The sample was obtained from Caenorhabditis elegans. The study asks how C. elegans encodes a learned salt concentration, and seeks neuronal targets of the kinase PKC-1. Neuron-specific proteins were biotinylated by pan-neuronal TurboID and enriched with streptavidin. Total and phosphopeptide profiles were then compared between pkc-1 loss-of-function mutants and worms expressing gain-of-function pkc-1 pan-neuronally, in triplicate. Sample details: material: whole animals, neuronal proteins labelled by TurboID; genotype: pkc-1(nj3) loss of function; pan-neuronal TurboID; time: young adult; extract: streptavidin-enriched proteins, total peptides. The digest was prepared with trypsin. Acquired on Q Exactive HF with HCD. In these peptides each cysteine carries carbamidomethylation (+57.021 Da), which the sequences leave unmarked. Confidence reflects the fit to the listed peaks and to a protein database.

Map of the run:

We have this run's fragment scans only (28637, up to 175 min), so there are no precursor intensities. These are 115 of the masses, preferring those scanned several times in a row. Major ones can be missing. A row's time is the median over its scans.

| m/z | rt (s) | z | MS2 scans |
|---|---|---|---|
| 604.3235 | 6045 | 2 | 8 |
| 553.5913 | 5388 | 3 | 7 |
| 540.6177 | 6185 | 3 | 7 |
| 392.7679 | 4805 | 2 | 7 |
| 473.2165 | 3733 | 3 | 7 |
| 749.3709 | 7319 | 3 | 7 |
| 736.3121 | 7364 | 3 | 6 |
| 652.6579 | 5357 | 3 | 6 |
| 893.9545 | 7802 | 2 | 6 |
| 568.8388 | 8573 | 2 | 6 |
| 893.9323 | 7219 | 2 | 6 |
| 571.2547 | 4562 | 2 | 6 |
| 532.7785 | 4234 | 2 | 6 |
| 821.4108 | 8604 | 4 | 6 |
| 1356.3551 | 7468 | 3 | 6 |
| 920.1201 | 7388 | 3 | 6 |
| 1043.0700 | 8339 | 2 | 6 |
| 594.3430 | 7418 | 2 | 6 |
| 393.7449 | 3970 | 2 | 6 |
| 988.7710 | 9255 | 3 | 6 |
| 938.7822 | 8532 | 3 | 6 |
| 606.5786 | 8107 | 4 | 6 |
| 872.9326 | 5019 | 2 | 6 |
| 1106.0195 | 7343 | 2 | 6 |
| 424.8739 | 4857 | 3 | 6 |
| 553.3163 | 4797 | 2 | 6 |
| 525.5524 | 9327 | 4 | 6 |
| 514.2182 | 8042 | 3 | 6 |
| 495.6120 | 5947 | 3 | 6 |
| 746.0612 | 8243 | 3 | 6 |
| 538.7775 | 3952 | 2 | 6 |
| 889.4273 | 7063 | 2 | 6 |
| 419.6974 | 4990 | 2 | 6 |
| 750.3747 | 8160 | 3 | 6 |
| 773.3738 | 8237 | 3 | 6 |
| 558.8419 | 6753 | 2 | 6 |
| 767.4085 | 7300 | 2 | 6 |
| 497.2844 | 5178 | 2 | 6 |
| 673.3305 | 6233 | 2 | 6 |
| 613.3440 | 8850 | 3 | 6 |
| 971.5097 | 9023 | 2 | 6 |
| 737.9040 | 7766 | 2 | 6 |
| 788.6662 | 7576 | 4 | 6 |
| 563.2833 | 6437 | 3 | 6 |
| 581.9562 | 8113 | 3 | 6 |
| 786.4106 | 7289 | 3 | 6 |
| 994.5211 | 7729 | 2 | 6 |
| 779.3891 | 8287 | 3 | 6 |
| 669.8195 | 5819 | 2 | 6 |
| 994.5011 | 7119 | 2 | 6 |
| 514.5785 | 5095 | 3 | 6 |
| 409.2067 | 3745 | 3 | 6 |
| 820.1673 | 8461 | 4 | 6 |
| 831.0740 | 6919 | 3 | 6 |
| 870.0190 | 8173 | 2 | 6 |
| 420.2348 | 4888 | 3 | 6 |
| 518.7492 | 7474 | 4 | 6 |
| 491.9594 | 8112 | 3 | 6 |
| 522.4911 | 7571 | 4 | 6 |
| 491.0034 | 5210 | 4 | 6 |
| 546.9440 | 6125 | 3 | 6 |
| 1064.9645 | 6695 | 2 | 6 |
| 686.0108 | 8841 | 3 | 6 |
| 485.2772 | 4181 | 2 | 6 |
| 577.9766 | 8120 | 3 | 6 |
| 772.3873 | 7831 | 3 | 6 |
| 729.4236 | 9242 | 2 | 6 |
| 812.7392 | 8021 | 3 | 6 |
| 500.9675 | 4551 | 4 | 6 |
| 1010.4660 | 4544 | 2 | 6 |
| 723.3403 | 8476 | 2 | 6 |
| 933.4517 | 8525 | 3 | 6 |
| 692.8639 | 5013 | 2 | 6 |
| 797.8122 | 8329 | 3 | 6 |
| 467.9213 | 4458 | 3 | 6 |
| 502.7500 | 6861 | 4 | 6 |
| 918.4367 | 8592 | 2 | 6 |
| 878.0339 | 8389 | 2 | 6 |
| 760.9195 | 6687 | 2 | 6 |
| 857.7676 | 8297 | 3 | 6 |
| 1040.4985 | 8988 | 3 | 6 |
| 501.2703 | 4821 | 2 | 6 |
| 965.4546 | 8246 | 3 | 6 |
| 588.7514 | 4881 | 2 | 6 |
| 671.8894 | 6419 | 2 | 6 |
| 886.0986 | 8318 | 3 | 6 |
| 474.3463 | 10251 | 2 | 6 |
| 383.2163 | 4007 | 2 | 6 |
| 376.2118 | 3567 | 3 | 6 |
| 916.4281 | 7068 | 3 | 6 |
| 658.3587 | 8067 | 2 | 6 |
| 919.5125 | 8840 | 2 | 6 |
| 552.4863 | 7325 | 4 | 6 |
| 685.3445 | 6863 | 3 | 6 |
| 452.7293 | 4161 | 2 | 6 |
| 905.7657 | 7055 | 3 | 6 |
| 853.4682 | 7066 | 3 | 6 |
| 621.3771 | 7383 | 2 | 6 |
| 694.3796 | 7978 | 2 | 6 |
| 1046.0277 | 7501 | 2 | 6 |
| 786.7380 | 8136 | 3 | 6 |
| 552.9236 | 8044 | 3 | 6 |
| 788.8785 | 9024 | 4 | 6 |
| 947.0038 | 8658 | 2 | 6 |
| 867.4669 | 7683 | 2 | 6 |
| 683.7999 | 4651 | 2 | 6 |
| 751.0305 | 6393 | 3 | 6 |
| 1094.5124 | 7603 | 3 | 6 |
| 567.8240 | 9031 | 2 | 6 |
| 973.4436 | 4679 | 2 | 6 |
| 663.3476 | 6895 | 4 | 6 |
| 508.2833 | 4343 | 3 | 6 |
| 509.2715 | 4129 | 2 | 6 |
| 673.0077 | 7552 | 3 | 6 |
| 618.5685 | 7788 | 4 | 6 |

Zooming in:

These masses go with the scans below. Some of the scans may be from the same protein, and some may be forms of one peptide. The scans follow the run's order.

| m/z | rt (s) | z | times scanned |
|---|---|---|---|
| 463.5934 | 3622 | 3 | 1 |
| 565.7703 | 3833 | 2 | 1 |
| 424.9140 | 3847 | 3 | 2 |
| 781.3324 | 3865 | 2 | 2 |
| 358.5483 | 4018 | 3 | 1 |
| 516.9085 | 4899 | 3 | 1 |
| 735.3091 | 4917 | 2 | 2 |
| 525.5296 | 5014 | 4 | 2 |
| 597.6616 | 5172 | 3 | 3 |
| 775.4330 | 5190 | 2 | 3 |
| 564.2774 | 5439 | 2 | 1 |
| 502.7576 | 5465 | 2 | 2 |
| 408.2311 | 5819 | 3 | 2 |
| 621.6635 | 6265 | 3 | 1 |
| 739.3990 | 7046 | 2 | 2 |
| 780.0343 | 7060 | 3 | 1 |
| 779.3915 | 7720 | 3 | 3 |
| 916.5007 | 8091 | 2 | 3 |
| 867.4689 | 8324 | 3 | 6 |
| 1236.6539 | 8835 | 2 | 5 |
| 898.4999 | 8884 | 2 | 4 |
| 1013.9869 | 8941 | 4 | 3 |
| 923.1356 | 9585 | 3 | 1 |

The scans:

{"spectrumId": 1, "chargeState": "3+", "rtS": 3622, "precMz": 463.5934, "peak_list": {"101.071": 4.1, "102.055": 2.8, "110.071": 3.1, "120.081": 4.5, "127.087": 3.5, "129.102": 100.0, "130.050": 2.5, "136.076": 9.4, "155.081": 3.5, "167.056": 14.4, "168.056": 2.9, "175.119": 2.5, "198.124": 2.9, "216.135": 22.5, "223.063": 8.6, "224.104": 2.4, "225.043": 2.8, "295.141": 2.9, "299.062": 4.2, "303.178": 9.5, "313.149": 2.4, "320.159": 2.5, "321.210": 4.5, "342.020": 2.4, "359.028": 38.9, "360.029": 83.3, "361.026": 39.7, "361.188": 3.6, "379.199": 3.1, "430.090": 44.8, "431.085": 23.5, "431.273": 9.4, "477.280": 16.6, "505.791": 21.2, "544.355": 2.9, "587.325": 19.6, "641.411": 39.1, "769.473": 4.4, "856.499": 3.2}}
Fragment ions: 101.071 = imm(Q), 136.076 = imm(Y), 175.119 = y1+, 198.124 = b2-H2O+, 216.135 = b2+, 295.141 = internal PSQ-H2O, 303.178 = y3+, 313.149 = internal PSQ, 321.210 = y6++, 361.188 = b3-H2O+, 379.199 = b3+, 431.273 = y4+, 477.280 = y9++, 505.791 = y10++, 544.355 = y5+, 587.325 = y11++, 641.411 = y6+, 769.473 = y7+, 856.499 = y8+
Proposed sequence: SKYGPSQPLKGAR
P(correct): 99%
Source protein: Adenosylhomocysteinase (ahcy-1, P27604)

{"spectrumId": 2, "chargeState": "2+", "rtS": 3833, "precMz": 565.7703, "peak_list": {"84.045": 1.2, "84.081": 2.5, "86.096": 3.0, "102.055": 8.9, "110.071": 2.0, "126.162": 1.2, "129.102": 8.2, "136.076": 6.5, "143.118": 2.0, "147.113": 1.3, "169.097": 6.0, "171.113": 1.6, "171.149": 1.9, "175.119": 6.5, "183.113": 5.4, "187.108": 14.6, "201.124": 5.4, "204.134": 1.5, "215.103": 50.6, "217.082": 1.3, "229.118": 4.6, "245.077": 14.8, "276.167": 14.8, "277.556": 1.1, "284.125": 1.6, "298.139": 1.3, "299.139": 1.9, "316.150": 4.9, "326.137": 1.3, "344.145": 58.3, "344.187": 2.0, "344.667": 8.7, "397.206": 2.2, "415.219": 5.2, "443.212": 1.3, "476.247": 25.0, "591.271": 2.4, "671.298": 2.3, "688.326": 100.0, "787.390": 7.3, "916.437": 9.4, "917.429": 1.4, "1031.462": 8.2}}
Fragment ions: 84.045 = imm(E-H2O), 102.055 = imm(E), 175.119 = y1+, 187.108 = a2+, 201.124 = internal EV-CO, 215.103 = b2+, 217.082 = internal DE-CO, 229.118 = internal EV, 245.077 = internal DE, 276.167 = y2+, 284.125 = internal PDA, 316.150 = a3+, 326.137 = b3-H2O+, 344.145 = b3+, 344.667 = y6++, 415.219 = a4+, 443.212 = b4+, 476.247 = y4+, 591.271 = y5+, 671.298 = y6-NH3+, 688.326 = y6+, 787.390 = y7+, 916.437 = y8+, 1031.462 = y9+
Proposed sequence: VDEVPDAETR
P(correct): 99%
Source protein: Elongation factor Tu, mitochondrial (tufm-1, G5ECM6)

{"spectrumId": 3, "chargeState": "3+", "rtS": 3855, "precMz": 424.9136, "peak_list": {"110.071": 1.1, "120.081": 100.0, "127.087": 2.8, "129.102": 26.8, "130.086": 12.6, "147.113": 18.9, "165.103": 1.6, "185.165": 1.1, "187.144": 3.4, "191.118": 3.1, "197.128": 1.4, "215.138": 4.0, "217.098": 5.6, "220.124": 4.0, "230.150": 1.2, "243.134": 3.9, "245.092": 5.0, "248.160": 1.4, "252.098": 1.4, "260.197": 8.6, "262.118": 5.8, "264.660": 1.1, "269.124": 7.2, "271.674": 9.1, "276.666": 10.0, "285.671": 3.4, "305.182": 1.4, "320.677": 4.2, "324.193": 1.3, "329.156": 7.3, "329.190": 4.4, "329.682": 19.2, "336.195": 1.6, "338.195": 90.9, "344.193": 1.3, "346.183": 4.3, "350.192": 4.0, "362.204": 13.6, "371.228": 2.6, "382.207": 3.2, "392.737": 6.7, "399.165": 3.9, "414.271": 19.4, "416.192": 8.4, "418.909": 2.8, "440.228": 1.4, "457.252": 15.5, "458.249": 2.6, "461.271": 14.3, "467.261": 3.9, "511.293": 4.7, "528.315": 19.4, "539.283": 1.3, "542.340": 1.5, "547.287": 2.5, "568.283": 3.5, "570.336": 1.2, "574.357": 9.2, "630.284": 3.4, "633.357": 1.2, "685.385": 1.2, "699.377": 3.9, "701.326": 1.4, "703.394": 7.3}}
Fragment ions: 129.102 = y1-H2O+, 130.086 = y1-NH3+, 147.113 = y1+, 220.124 = b4-H2O++, 230.150 = y2-H2O+, 248.160 = y2+, 276.666 = b5-H2O++, 285.671 = b5++, 305.182 = y3+, 329.156 = b3+, 344.193 = y4-H2O+, 350.192 = b6++, 362.204 = y4+, 371.228 = internal KIE, 418.909 = parent-H2O+++, 440.228 = b4-NH3+, 457.252 = b4+, 461.271 = y5+, 542.340 = a5+, 570.336 = b5+, 574.357 = y6+, 685.385 = y7-H2O+, 699.377 = b6+, 703.394 = y7+
Proposed sequence: RGDKIEIVGGTK
P(correct): 99%
Source protein: Elongation factor Tu, mitochondrial (tufm-1, G5ECM6)

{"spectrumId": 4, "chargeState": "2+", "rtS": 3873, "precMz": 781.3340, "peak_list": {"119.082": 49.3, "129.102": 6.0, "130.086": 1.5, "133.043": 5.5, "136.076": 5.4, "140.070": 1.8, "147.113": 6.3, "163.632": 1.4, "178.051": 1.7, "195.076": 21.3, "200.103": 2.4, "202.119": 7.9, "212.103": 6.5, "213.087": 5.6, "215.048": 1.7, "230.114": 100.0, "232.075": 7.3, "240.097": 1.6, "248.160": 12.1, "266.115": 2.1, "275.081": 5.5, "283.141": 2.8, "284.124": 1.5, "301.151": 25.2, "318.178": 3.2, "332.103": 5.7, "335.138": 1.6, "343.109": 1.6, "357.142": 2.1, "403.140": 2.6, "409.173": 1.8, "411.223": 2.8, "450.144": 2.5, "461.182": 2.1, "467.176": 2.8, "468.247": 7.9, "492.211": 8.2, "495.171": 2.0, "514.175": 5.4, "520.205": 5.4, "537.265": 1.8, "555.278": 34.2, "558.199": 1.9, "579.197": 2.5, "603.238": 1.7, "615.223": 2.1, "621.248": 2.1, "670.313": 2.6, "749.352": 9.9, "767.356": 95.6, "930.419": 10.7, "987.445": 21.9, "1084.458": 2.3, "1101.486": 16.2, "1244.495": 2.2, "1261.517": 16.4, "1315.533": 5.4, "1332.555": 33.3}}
Fragment ions: 129.102 = y1-H2O+, 130.086 = y1-NH3+, 133.043 = imm(C(cam)), 136.076 = imm(Y), 147.113 = y1+, 200.103 = internal QA, 202.119 = a2+, 212.103 = b2-H2O+, 213.087 = b2-NH3+, 230.114 = b2+, 232.075 = internal AC, 248.160 = y2+, 275.081 = internal CN, 283.141 = b3-H2O+, 284.124 = b3-NH3+, 301.151 = b3+, 332.103 = internal CNG, 335.138 = internal NGY, 357.142 = internal PDSG, 403.140 = internal ACNG, 409.173 = internal SGYT, 411.223 = y3+, 461.182 = b4+, 468.247 = y4+, 520.205 = internal PDSGY, 537.265 = y5-H2O+, 555.278 = y5+, 558.199 = b5-NH3+, 615.223 = b6-NH3+, 621.248 = internal PDSGYT, 749.352 = y7-H2O+, 767.356 = y7+, 930.419 = y8+, 987.445 = y9+, 1084.458 = y10-NH3+, 1101.486 = y10+, 1244.495 = y11-NH3+, 1261.517 = y11+, 1315.533 = y12-NH3+, 1332.555 = y12+
Proposed sequence: TQACNGYPDSGYTK
P(correct): 99%
Source protein: Aspartic protease 1 (asp-1, G5EEI4)

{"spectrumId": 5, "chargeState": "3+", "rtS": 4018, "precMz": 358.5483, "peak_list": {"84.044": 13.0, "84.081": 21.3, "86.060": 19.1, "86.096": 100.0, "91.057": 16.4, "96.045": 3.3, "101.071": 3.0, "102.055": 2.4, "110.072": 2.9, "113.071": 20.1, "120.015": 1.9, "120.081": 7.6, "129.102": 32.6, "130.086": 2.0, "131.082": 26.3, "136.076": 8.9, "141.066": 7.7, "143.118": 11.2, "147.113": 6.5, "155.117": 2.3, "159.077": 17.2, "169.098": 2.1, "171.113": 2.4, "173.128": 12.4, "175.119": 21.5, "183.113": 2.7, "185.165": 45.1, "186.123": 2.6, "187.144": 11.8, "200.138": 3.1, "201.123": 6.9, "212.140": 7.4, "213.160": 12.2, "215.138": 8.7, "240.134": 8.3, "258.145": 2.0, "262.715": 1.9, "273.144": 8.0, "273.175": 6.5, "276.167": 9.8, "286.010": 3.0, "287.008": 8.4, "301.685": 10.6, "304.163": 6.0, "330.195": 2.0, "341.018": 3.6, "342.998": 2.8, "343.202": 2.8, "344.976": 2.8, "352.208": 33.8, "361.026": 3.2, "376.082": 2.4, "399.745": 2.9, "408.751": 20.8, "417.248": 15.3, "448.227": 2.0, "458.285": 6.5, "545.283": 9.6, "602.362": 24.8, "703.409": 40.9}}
Fragment ions: 84.044 = imm(E-H2O), 84.081 = imm(K-NH3), 86.096 = imm(L/I), 102.055 = imm(E), 131.082 = a2+, 141.066 = b2-H2O+, 159.077 = b2+, 173.128 = internal TV-CO, 175.119 = y1+, 183.113 = internal TV-H2O, 185.165 = internal VI-CO, 186.123 = internal GK, 187.144 = internal IT-CO, 201.123 = internal TV, 213.160 = internal VI, 215.138 = internal IT, 240.134 = b3-H2O+, 258.145 = b3+, 273.175 = y4++, 301.685 = y5++, 304.163 = y2+, 343.202 = y6-H2O++, 352.208 = y6++, 399.745 = y7-H2O++, 408.751 = y7++, 417.248 = y3+, 458.285 = y8++, 602.362 = y5+, 703.409 = y6+
Proposed sequence: GTVITGKLER
P(correct): 99%
Source protein: Elongation factor Tu, mitochondrial (tufm-1, G5ECM6)

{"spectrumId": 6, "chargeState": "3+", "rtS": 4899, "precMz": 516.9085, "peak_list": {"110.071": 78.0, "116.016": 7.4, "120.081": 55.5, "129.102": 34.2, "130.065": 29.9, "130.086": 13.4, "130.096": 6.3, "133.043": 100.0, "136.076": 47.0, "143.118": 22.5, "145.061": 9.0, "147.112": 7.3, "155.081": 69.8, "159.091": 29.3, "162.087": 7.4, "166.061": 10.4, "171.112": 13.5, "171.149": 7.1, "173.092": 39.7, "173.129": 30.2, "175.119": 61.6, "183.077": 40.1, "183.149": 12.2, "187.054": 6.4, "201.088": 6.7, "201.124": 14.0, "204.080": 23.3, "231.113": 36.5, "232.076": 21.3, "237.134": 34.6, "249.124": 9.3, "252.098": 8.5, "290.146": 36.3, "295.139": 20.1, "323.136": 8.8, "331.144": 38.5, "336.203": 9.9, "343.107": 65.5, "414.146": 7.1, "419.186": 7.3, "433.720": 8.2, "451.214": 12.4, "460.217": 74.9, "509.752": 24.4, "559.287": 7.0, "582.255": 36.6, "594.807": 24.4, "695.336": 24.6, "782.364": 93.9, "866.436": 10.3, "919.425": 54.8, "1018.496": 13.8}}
Fragment ions: 110.071 = imm(H), 133.043 = imm(C(cam)), 136.076 = imm(Y), 143.118 = internal AV-CO, 171.112 = internal AV, 173.092 = a2+, 173.129 = internal SI-CO, 175.119 = y1+, 183.077 = b2-H2O+, 201.088 = b2+, 201.124 = internal SI, 204.080 = internal AC-CO, 232.076 = internal AC, 237.134 = internal VH, 290.146 = y2+, 331.144 = internal CAV, 336.203 = internal VVH, 343.107 = b3-H2O+, 414.146 = b4-H2O+, 419.186 = y3+, 451.214 = y7-H2O++, 460.217 = y7++, 509.752 = y8++, 559.287 = y9++, 582.255 = y4+, 594.807 = y10++, 695.336 = y5+, 782.364 = y6+, 919.425 = y7+, 1018.496 = y8+
Proposed sequence: EACAVVHSIYEDR
P(correct): 99%
Source protein: Clustered mitochondria protein homolog (clu-1, P34466)

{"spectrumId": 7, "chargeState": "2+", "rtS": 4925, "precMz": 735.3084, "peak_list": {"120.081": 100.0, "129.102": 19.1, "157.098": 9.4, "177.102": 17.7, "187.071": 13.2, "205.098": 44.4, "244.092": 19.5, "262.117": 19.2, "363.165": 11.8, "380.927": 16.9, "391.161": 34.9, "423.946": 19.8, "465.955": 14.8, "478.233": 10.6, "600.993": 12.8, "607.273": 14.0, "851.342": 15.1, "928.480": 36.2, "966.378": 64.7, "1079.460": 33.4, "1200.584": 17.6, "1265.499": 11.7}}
Fragment ions: 120.081 = imm(F), 129.102 = y1-H2O+, 177.102 = a2+, 187.071 = internal GE, 205.098 = b2+, 244.092 = internal GGE, 262.117 = b3+, 363.165 = a4+, 391.161 = b4+, 478.233 = y4+, 607.273 = y5+, 851.342 = y7+, 966.378 = y8+, 1079.460 = y9+, 1265.499 = y11+
Proposed sequence: FGGEIDDEEMEAK
P(correct): 99%
Source protein: SAP domain-containing protein (CELE_Y53G8AR.6, Q9N3G0)

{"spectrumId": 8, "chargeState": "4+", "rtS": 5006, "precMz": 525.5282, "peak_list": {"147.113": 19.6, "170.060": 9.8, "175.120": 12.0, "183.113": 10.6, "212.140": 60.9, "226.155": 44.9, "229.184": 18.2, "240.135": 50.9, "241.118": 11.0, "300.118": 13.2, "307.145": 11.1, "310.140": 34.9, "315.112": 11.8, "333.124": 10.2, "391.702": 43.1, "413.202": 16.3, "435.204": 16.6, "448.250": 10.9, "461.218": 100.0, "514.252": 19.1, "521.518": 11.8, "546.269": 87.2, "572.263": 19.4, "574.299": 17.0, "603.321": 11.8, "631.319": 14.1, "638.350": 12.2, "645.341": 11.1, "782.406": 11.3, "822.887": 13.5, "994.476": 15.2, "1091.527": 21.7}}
Fragment ions: 147.113 = y1+, 226.155 = internal PK, 240.135 = b2-H2O+, 241.118 = b2-NH3+, 300.118 = internal PSD, 307.145 = y2+, 310.140 = internal PPD, 315.112 = internal PGC, 391.702 = b7++, 413.202 = internal PSDI, 448.250 = b8++, 461.218 = y4+, 546.269 = y10++, 574.299 = y5+, 631.319 = internal PPDHAL, 638.350 = internal PKPSDI, 645.341 = y6+, 782.406 = b7+, 994.476 = y9+, 1091.527 = y10+
Proposed sequence: KEPKPSDILPPDHALPGCK
P(correct): 99%
Source protein: Clustered mitochondria protein homolog (clu-1, P34466)

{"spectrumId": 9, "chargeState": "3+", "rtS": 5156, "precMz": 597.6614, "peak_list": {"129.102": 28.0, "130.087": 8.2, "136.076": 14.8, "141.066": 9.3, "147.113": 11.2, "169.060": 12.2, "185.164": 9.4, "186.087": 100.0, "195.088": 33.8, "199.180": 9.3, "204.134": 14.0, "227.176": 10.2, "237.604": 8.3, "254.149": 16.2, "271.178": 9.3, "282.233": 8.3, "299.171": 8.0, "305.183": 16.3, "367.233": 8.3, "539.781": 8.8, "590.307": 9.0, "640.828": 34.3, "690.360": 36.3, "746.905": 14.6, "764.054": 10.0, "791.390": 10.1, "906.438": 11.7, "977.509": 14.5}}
Fragment ions: 129.102 = y1-H2O+, 130.087 = y1-NH3+, 147.113 = y1+, 169.060 = b2-NH3+, 186.087 = b2+, 199.180 = internal II-CO, 204.134 = y2+, 227.176 = internal II, 271.178 = a3+, 299.171 = b3+, 305.183 = y3+, 539.781 = y10++, 590.307 = y11++, 640.828 = y12++, 690.360 = y13++, 746.905 = y14++, 977.509 = y9+
Proposed sequence: ANIIVTTTGCKDIVTGK
P(correct): 99%
Source protein: Adenosylhomocysteinase (ahcy-1, P27604)

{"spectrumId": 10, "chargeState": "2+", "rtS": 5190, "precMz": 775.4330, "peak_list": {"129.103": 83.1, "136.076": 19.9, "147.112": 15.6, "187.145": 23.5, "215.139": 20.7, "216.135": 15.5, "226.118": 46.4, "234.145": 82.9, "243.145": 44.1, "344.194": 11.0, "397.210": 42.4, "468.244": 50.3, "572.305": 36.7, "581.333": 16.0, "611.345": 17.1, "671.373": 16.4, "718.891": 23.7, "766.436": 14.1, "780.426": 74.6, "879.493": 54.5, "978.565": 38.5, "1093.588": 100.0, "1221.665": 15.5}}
Fragment ions: 129.103 = y1-H2O+, 136.076 = imm(Y), 147.112 = y1+, 187.145 = a2+, 215.139 = b2+, 216.135 = y2-H2O+, 234.145 = y2+, 243.145 = internal NK, 344.194 = internal TNK, 397.210 = y3+, 468.244 = y4+, 572.305 = b5+, 581.333 = y5+, 611.345 = y11++, 671.373 = b6+, 718.891 = y13++, 766.436 = parent-H2O++, 780.426 = y7+, 879.493 = y8+, 978.565 = y9+, 1093.588 = y10+
Proposed sequence: ITNKDVVAQLAYSK
P(correct): 99%
Source protein: Large ribosomal subunit protein uL18 (rpl-5, P49405)

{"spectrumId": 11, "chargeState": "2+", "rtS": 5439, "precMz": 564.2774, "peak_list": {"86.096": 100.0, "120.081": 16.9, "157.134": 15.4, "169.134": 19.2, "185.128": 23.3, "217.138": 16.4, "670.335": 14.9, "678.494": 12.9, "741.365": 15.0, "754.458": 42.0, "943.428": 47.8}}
Fragment ions: 86.096 = imm(L/I), 120.081 = imm(F), 157.134 = a2+, 185.128 = b2+, 670.335 = y6+, 741.365 = y7+, 943.428 = y9+
Proposed sequence: IASDAGGFFSR
P(correct): 90%
Source protein: SH3 domain-containing GRB2-like protein B1 (CELE_F35A5.8, Q20005)

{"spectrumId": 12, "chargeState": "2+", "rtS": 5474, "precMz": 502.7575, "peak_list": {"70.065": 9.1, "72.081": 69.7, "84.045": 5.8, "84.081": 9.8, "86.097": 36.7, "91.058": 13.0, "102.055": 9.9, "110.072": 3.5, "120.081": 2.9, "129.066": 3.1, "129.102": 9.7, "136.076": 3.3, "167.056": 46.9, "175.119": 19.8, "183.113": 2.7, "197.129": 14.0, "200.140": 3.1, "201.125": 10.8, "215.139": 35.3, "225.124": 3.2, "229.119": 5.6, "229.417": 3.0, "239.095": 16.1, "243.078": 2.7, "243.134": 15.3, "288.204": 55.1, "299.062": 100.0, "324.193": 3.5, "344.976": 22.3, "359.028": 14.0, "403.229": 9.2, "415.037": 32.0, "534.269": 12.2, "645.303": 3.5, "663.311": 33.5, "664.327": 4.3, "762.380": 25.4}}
Fragment ions: 72.081 = imm(V), 84.045 = imm(E-H2O), 86.097 = imm(L/I), 102.055 = a1+, 175.119 = y1+, 201.125 = internal VE-CO, 215.139 = a2+, 225.124 = b2-H2O+, 229.119 = internal VE, 243.134 = b2+, 288.204 = y2+, 324.193 = b3-H2O+, 403.229 = y3+, 534.269 = y4+, 645.303 = y5-H2O+, 663.311 = y5+, 762.380 = y6+
Proposed sequence: ELVEMDIR
P(correct): 99%
Source protein: Elongation factor Tu, mitochondrial (tufm-1, G5ECM6)

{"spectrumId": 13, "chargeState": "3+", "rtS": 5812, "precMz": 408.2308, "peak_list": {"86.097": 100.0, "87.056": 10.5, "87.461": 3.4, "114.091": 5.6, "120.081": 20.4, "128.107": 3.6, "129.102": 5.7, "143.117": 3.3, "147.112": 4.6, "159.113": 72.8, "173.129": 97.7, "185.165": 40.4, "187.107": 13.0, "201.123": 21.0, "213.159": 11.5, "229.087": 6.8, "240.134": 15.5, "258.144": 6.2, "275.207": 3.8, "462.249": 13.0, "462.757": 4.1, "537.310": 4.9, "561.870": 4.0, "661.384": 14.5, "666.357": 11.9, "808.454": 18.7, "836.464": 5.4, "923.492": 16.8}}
Fragment ions: 86.097 = imm(L/I), 120.081 = imm(F), 129.102 = y1-H2O+, 147.112 = y1+, 159.113 = a2+, 173.129 = internal IS-CO, 185.165 = internal VI-CO, 187.107 = b2+, 201.123 = internal IS, 213.159 = internal VI, 240.134 = internal ISG-H2O, 258.144 = internal ISG, 462.249 = y8++, 537.310 = y4+, 666.357 = y5+, 836.464 = y7+, 923.492 = y8+
Proposed sequence: SVISGLESFRK
P(correct): 99%
Source protein: Elongation factor Tu, mitochondrial (tufm-1, G5ECM6)

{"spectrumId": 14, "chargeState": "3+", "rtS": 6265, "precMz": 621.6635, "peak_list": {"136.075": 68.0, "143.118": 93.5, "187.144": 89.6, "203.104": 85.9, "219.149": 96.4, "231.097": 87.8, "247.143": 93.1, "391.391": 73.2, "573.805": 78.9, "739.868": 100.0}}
Fragment ions: 136.075 = imm(Y), 143.118 = a2+, 573.805 = y9++, 739.868 = y12++
Proposed sequence: GITINAFHLEYETAKR
P(correct): 60%
Source protein: Elongation factor Tu, mitochondrial (tufm-1, G5ECM6), if the peptide is right

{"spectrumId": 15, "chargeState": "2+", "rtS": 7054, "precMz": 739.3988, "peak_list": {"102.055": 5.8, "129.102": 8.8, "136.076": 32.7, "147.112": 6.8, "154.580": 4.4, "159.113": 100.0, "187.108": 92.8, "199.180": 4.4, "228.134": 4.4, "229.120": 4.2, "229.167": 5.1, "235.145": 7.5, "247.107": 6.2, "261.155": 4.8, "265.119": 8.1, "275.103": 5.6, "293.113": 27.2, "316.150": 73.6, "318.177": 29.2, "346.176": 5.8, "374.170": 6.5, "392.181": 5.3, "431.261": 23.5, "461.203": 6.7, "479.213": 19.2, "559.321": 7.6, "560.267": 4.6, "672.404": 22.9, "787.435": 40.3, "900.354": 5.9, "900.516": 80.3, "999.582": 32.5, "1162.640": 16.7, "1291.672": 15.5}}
Fragment ions: 102.055 = imm(E), 129.102 = y1-H2O+, 136.076 = imm(Y), 147.112 = y1+, 159.113 = a2+, 187.108 = b2+, 228.134 = internal LGG, 229.120 = internal VE, 261.155 = y3+, 265.119 = internal EY-CO, 275.103 = internal EY-H2O, 293.113 = internal EY, 316.150 = b3+, 318.177 = y4+, 374.170 = internal VEY-H2O, 392.181 = internal VEY, 431.261 = y5+, 461.203 = b4-H2O+, 479.213 = b4+, 559.321 = y6+, 560.267 = b5-H2O+, 672.404 = y7+, 787.435 = y8+, 900.516 = y9+, 999.582 = y10+, 1162.640 = y11+
Proposed sequence: SVEYVLDLQLGGGK
P(correct): 99%
Source protein: Aspartic protease 1 (asp-1, G5EEI4)

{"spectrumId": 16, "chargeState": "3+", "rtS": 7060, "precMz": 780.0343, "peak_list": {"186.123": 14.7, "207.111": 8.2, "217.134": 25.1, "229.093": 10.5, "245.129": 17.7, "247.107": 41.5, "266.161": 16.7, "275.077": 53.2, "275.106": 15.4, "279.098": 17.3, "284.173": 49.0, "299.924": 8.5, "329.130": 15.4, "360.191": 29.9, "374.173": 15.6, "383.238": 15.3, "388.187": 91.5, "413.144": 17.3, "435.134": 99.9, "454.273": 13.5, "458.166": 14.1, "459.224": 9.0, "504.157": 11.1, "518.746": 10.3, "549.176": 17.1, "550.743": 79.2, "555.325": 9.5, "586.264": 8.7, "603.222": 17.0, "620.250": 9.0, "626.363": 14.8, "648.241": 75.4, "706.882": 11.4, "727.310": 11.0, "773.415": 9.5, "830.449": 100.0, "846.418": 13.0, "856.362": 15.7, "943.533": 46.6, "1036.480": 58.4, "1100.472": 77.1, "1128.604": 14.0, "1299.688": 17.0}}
Fragment ions: 229.093 = internal GNG, 247.107 = a2+, 266.161 = y2-H2O+, 275.106 = b2+, 279.098 = internal YD, 284.173 = y2+, 383.238 = y3+, 435.134 = b3+, 454.273 = y4+, 549.176 = b4+, 555.325 = y5+, 620.250 = a5+, 626.363 = y6+, 648.241 = b5+, 706.882 = y14++, 773.415 = y7+, 830.449 = y8+, 943.533 = y9+, 1128.604 = y11+, 1299.688 = y13+
Proposed sequence: [-17.0265]-QYCNVYDIGNGQIGFATAVHK
P(correct): 99%
Source protein: Aspartic protease 1 (asp-1, G5EEI4)

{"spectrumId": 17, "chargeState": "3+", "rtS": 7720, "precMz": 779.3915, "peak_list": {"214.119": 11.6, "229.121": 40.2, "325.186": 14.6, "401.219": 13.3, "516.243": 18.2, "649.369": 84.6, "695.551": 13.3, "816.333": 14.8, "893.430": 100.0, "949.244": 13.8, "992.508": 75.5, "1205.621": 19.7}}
Fragment ions: 214.119 = internal NV, 325.186 = y5++, 401.219 = internal PGFV, 516.243 = internal PGFVD, 649.369 = y5+, 992.508 = y8+, 1205.621 = y10+
Proposed sequence: AIPGFVDGCTLNVVDEPYTIR
P(correct): 60%
Source protein: Clustered mitochondria protein homolog (clu-1, P34466), if the peptide is right

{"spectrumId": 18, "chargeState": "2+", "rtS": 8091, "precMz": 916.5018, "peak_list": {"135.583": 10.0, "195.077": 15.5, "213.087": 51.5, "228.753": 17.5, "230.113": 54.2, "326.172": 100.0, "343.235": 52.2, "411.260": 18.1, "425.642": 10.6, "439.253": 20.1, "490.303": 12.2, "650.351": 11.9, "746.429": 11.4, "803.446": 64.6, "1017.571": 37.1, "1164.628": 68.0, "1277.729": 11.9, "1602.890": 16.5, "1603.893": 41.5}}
Fragment ions: 213.087 = b2-NH3+, 230.113 = b2+, 326.172 = internal PDL, 343.235 = y3+, 439.253 = internal PDLI, 490.303 = y4+, 650.351 = b6-H2O+, 746.429 = y7+, 803.446 = y8+, 1017.571 = y10+, 1164.628 = y11+, 1277.729 = y12+, 1602.890 = y15+
Proposed sequence: TQPDLIFTIGGAQFPVK
P(correct): 99%
Source protein: Aspartic protease 1 (asp-1, G5EEI4)

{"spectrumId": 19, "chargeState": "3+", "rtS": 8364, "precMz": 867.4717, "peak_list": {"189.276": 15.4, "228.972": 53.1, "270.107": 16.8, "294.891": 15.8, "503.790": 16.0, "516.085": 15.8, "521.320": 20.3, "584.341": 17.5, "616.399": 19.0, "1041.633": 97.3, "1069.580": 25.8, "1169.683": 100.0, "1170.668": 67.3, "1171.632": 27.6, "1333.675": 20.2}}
Fragment ions: 521.320 = y10++, 584.341 = b5+, 616.399 = y6+, 1041.633 = y10+, 1169.683 = y12+
Proposed sequence: KDQVISDTGTSWLGAPNTIVSAIVK
P(correct): 60%
Source protein: Aspartic protease 1 (asp-1, G5EEI4), if the peptide is right

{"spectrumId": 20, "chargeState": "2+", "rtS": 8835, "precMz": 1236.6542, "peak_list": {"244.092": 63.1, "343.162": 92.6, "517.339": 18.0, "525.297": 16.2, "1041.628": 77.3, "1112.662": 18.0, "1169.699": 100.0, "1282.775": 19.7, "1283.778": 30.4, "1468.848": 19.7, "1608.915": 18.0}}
Fragment ions: 244.092 = b2+, 343.162 = b3+, 517.339 = y5+, 1041.628 = y10+, 1112.662 = y11+, 1169.699 = y12+, 1282.775 = y13+, 1283.778 = y13+ isotope, 1468.848 = y14+
Proposed sequence: DQVISDTGTSWLGAPNTIVSAIVK
P(correct): 90%
Source protein: Aspartic protease 1 (asp-1, G5EEI4)

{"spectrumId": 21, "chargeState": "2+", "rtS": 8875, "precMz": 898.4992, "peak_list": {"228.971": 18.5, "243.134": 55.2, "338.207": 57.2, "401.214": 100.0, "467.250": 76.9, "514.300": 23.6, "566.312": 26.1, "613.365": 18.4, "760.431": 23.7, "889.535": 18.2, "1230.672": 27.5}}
Fragment ions: 243.134 = internal LE, 338.207 = b3+, 401.214 = y3+, 467.250 = b4+, 514.300 = y4+, 566.312 = b5+, 613.365 = y5+, 760.431 = y6+, 1230.672 = y10+
Proposed sequence: [-17.0265]-QLLEVLDNKFVIPER
P(correct): 99%
Source protein: Elongation factor Tu, mitochondrial (tufm-1, G5ECM6)

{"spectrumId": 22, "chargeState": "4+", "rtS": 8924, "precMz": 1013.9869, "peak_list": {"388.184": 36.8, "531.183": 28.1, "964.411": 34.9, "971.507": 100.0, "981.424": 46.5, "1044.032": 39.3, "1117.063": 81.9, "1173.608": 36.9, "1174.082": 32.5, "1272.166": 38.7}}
Fragment ions: 531.183 = internal PGDTC, 964.411 = b8-NH3+, 971.507 = y9+, 981.424 = b8+, 1117.063 = y21++, 1173.608 = y22++
Proposed sequence: EQLNEFGYPGDTCPVIFGSALCALEGKQPEIGEEAVK
P(correct): 60%
Source protein: Elongation factor Tu, mitochondrial (tufm-1, G5ECM6), if the peptide is right

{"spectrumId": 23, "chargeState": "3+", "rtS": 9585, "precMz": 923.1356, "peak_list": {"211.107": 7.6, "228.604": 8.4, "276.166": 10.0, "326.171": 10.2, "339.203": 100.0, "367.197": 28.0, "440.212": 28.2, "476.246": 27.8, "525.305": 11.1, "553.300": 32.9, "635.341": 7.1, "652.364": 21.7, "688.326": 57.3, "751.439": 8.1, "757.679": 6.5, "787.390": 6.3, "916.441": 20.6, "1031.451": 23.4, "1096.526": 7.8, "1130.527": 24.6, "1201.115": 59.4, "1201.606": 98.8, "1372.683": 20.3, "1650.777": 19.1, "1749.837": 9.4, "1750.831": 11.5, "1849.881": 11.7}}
Compared with scan 2, this peptide measures about 1636.86 Da heavier. The peaks in common include scan 2's y2+, y4+, y6+, y7+, y8+ and y9+.
Fragment ions: 211.107 = b2+, 276.166 = y2+, 326.171 = internal PLD, 339.203 = a4+, 367.197 = b4+, 440.212 = internal PLDN, 476.246 = y4+, 553.300 = internal PLDNI, 652.364 = internal PLDNIV, 688.326 = y6+, 787.390 = y7+, 916.441 = y8+, 1031.451 = y9+, 1130.527 = y10+, 1201.115 = y21++, 1372.683 = y12+, 1650.777 = y14+, 1749.837 = y15+, 1750.831 = y15+ isotope
Proposed sequence: [-17.0265]-QVGVPLDNIVVFMNKVDEVPDAETR
P(correct): 99%
Source protein: Elongation factor Tu, mitochondrial (tufm-1, G5ECM6)

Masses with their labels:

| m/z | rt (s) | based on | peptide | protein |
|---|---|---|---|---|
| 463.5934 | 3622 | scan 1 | SKYGPSQPLKGAR | ahcy-1 |
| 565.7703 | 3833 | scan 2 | VDEVPDAETR | tufm-1 |
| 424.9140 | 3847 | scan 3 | RGDKIEIVGGTK | tufm-1 |
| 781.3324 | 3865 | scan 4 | TQACNGYPDSGYTK | asp-1 |
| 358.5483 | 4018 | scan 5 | GTVITGKLER | tufm-1 |
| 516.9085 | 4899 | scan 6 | EACAVVHSIYEDR | clu-1 |
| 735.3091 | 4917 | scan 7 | FGGEIDDEEMEAK | SAP domain-containing protein (Q9N3G0) |
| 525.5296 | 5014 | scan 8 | KEPKPSDILPPDHALPGCK | clu-1 |
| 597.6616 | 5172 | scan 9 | ANIIVTTTGCKDIVTGK | ahcy-1 |
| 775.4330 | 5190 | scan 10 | ITNKDVVAQLAYSK | rpl-5 |
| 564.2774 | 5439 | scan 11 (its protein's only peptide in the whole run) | IASDAGGFFSR | SH3 domain-containing GRB2-like protein B1 (Q20005) (rests on one peptide) |
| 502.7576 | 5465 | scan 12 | ELVEMDIR | tufm-1 |
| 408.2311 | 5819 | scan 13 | SVISGLESFRK | tufm-1 |
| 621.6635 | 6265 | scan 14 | GITINAFHLEYETAKR (uncertain) | tufm-1, if the peptide is right |
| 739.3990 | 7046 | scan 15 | SVEYVLDLQLGGGK | asp-1 |
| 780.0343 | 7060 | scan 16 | [-17.0265]-QYCNVYDIGNGQIGFATAVHK | asp-1 |
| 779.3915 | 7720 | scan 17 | AIPGFVDGCTLNVVDEPYTIR (uncertain) | clu-1, if the peptide is right |
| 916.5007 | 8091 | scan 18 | TQPDLIFTIGGAQFPVK | asp-1 |
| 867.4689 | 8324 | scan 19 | KDQVISDTGTSWLGAPNTIVSAIVK (uncertain) | asp-1, if the peptide is right |
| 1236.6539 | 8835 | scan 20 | DQVISDTGTSWLGAPNTIVSAIVK | asp-1 |
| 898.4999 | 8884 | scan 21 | [-17.0265]-QLLEVLDNKFVIPER | tufm-1 |
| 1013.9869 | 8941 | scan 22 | EQLNEFGYPGDTCPVIFGSALCALEGKQPEIGEEAVK (uncertain) | tufm-1, if the peptide is right |
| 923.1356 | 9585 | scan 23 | [-17.0265]-QVGVPLDNIVVFMNKVDEVPDAETR | tufm-1 |

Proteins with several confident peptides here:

- Scans 1 and 9: 2 peptides of Adenosylhomocysteinase (ahcy-1, P27604). These scans cover residues 38-50 and 271-287 of its 437 residues.
- Scans 2, 3, 5, 12, 13, 21 and 23: 7 peptides of Elongation factor Tu, mitochondrial (tufm-1, G5ECM6). These scans cover residues 163-195, 233-247, 267-276, 281-292 and 299-309 of its 496 residues. Scans 14 and 22 may belong here too.
- Scans 4, 15, 16, 18 and 20: 5 peptides of Aspartic protease 1 (asp-1, G5EEI4). These scans cover residues 101-114, 273-296, 318-348 and 374-394 of its 396 residues. Scan 19 may belong here too.
- Scans 6 and 8: 2 peptides of Clustered mitochondria protein homolog (clu-1, P34466). These scans cover residues 173-191 and 680-692 of its 1247 residues. Scan 17 may belong here too.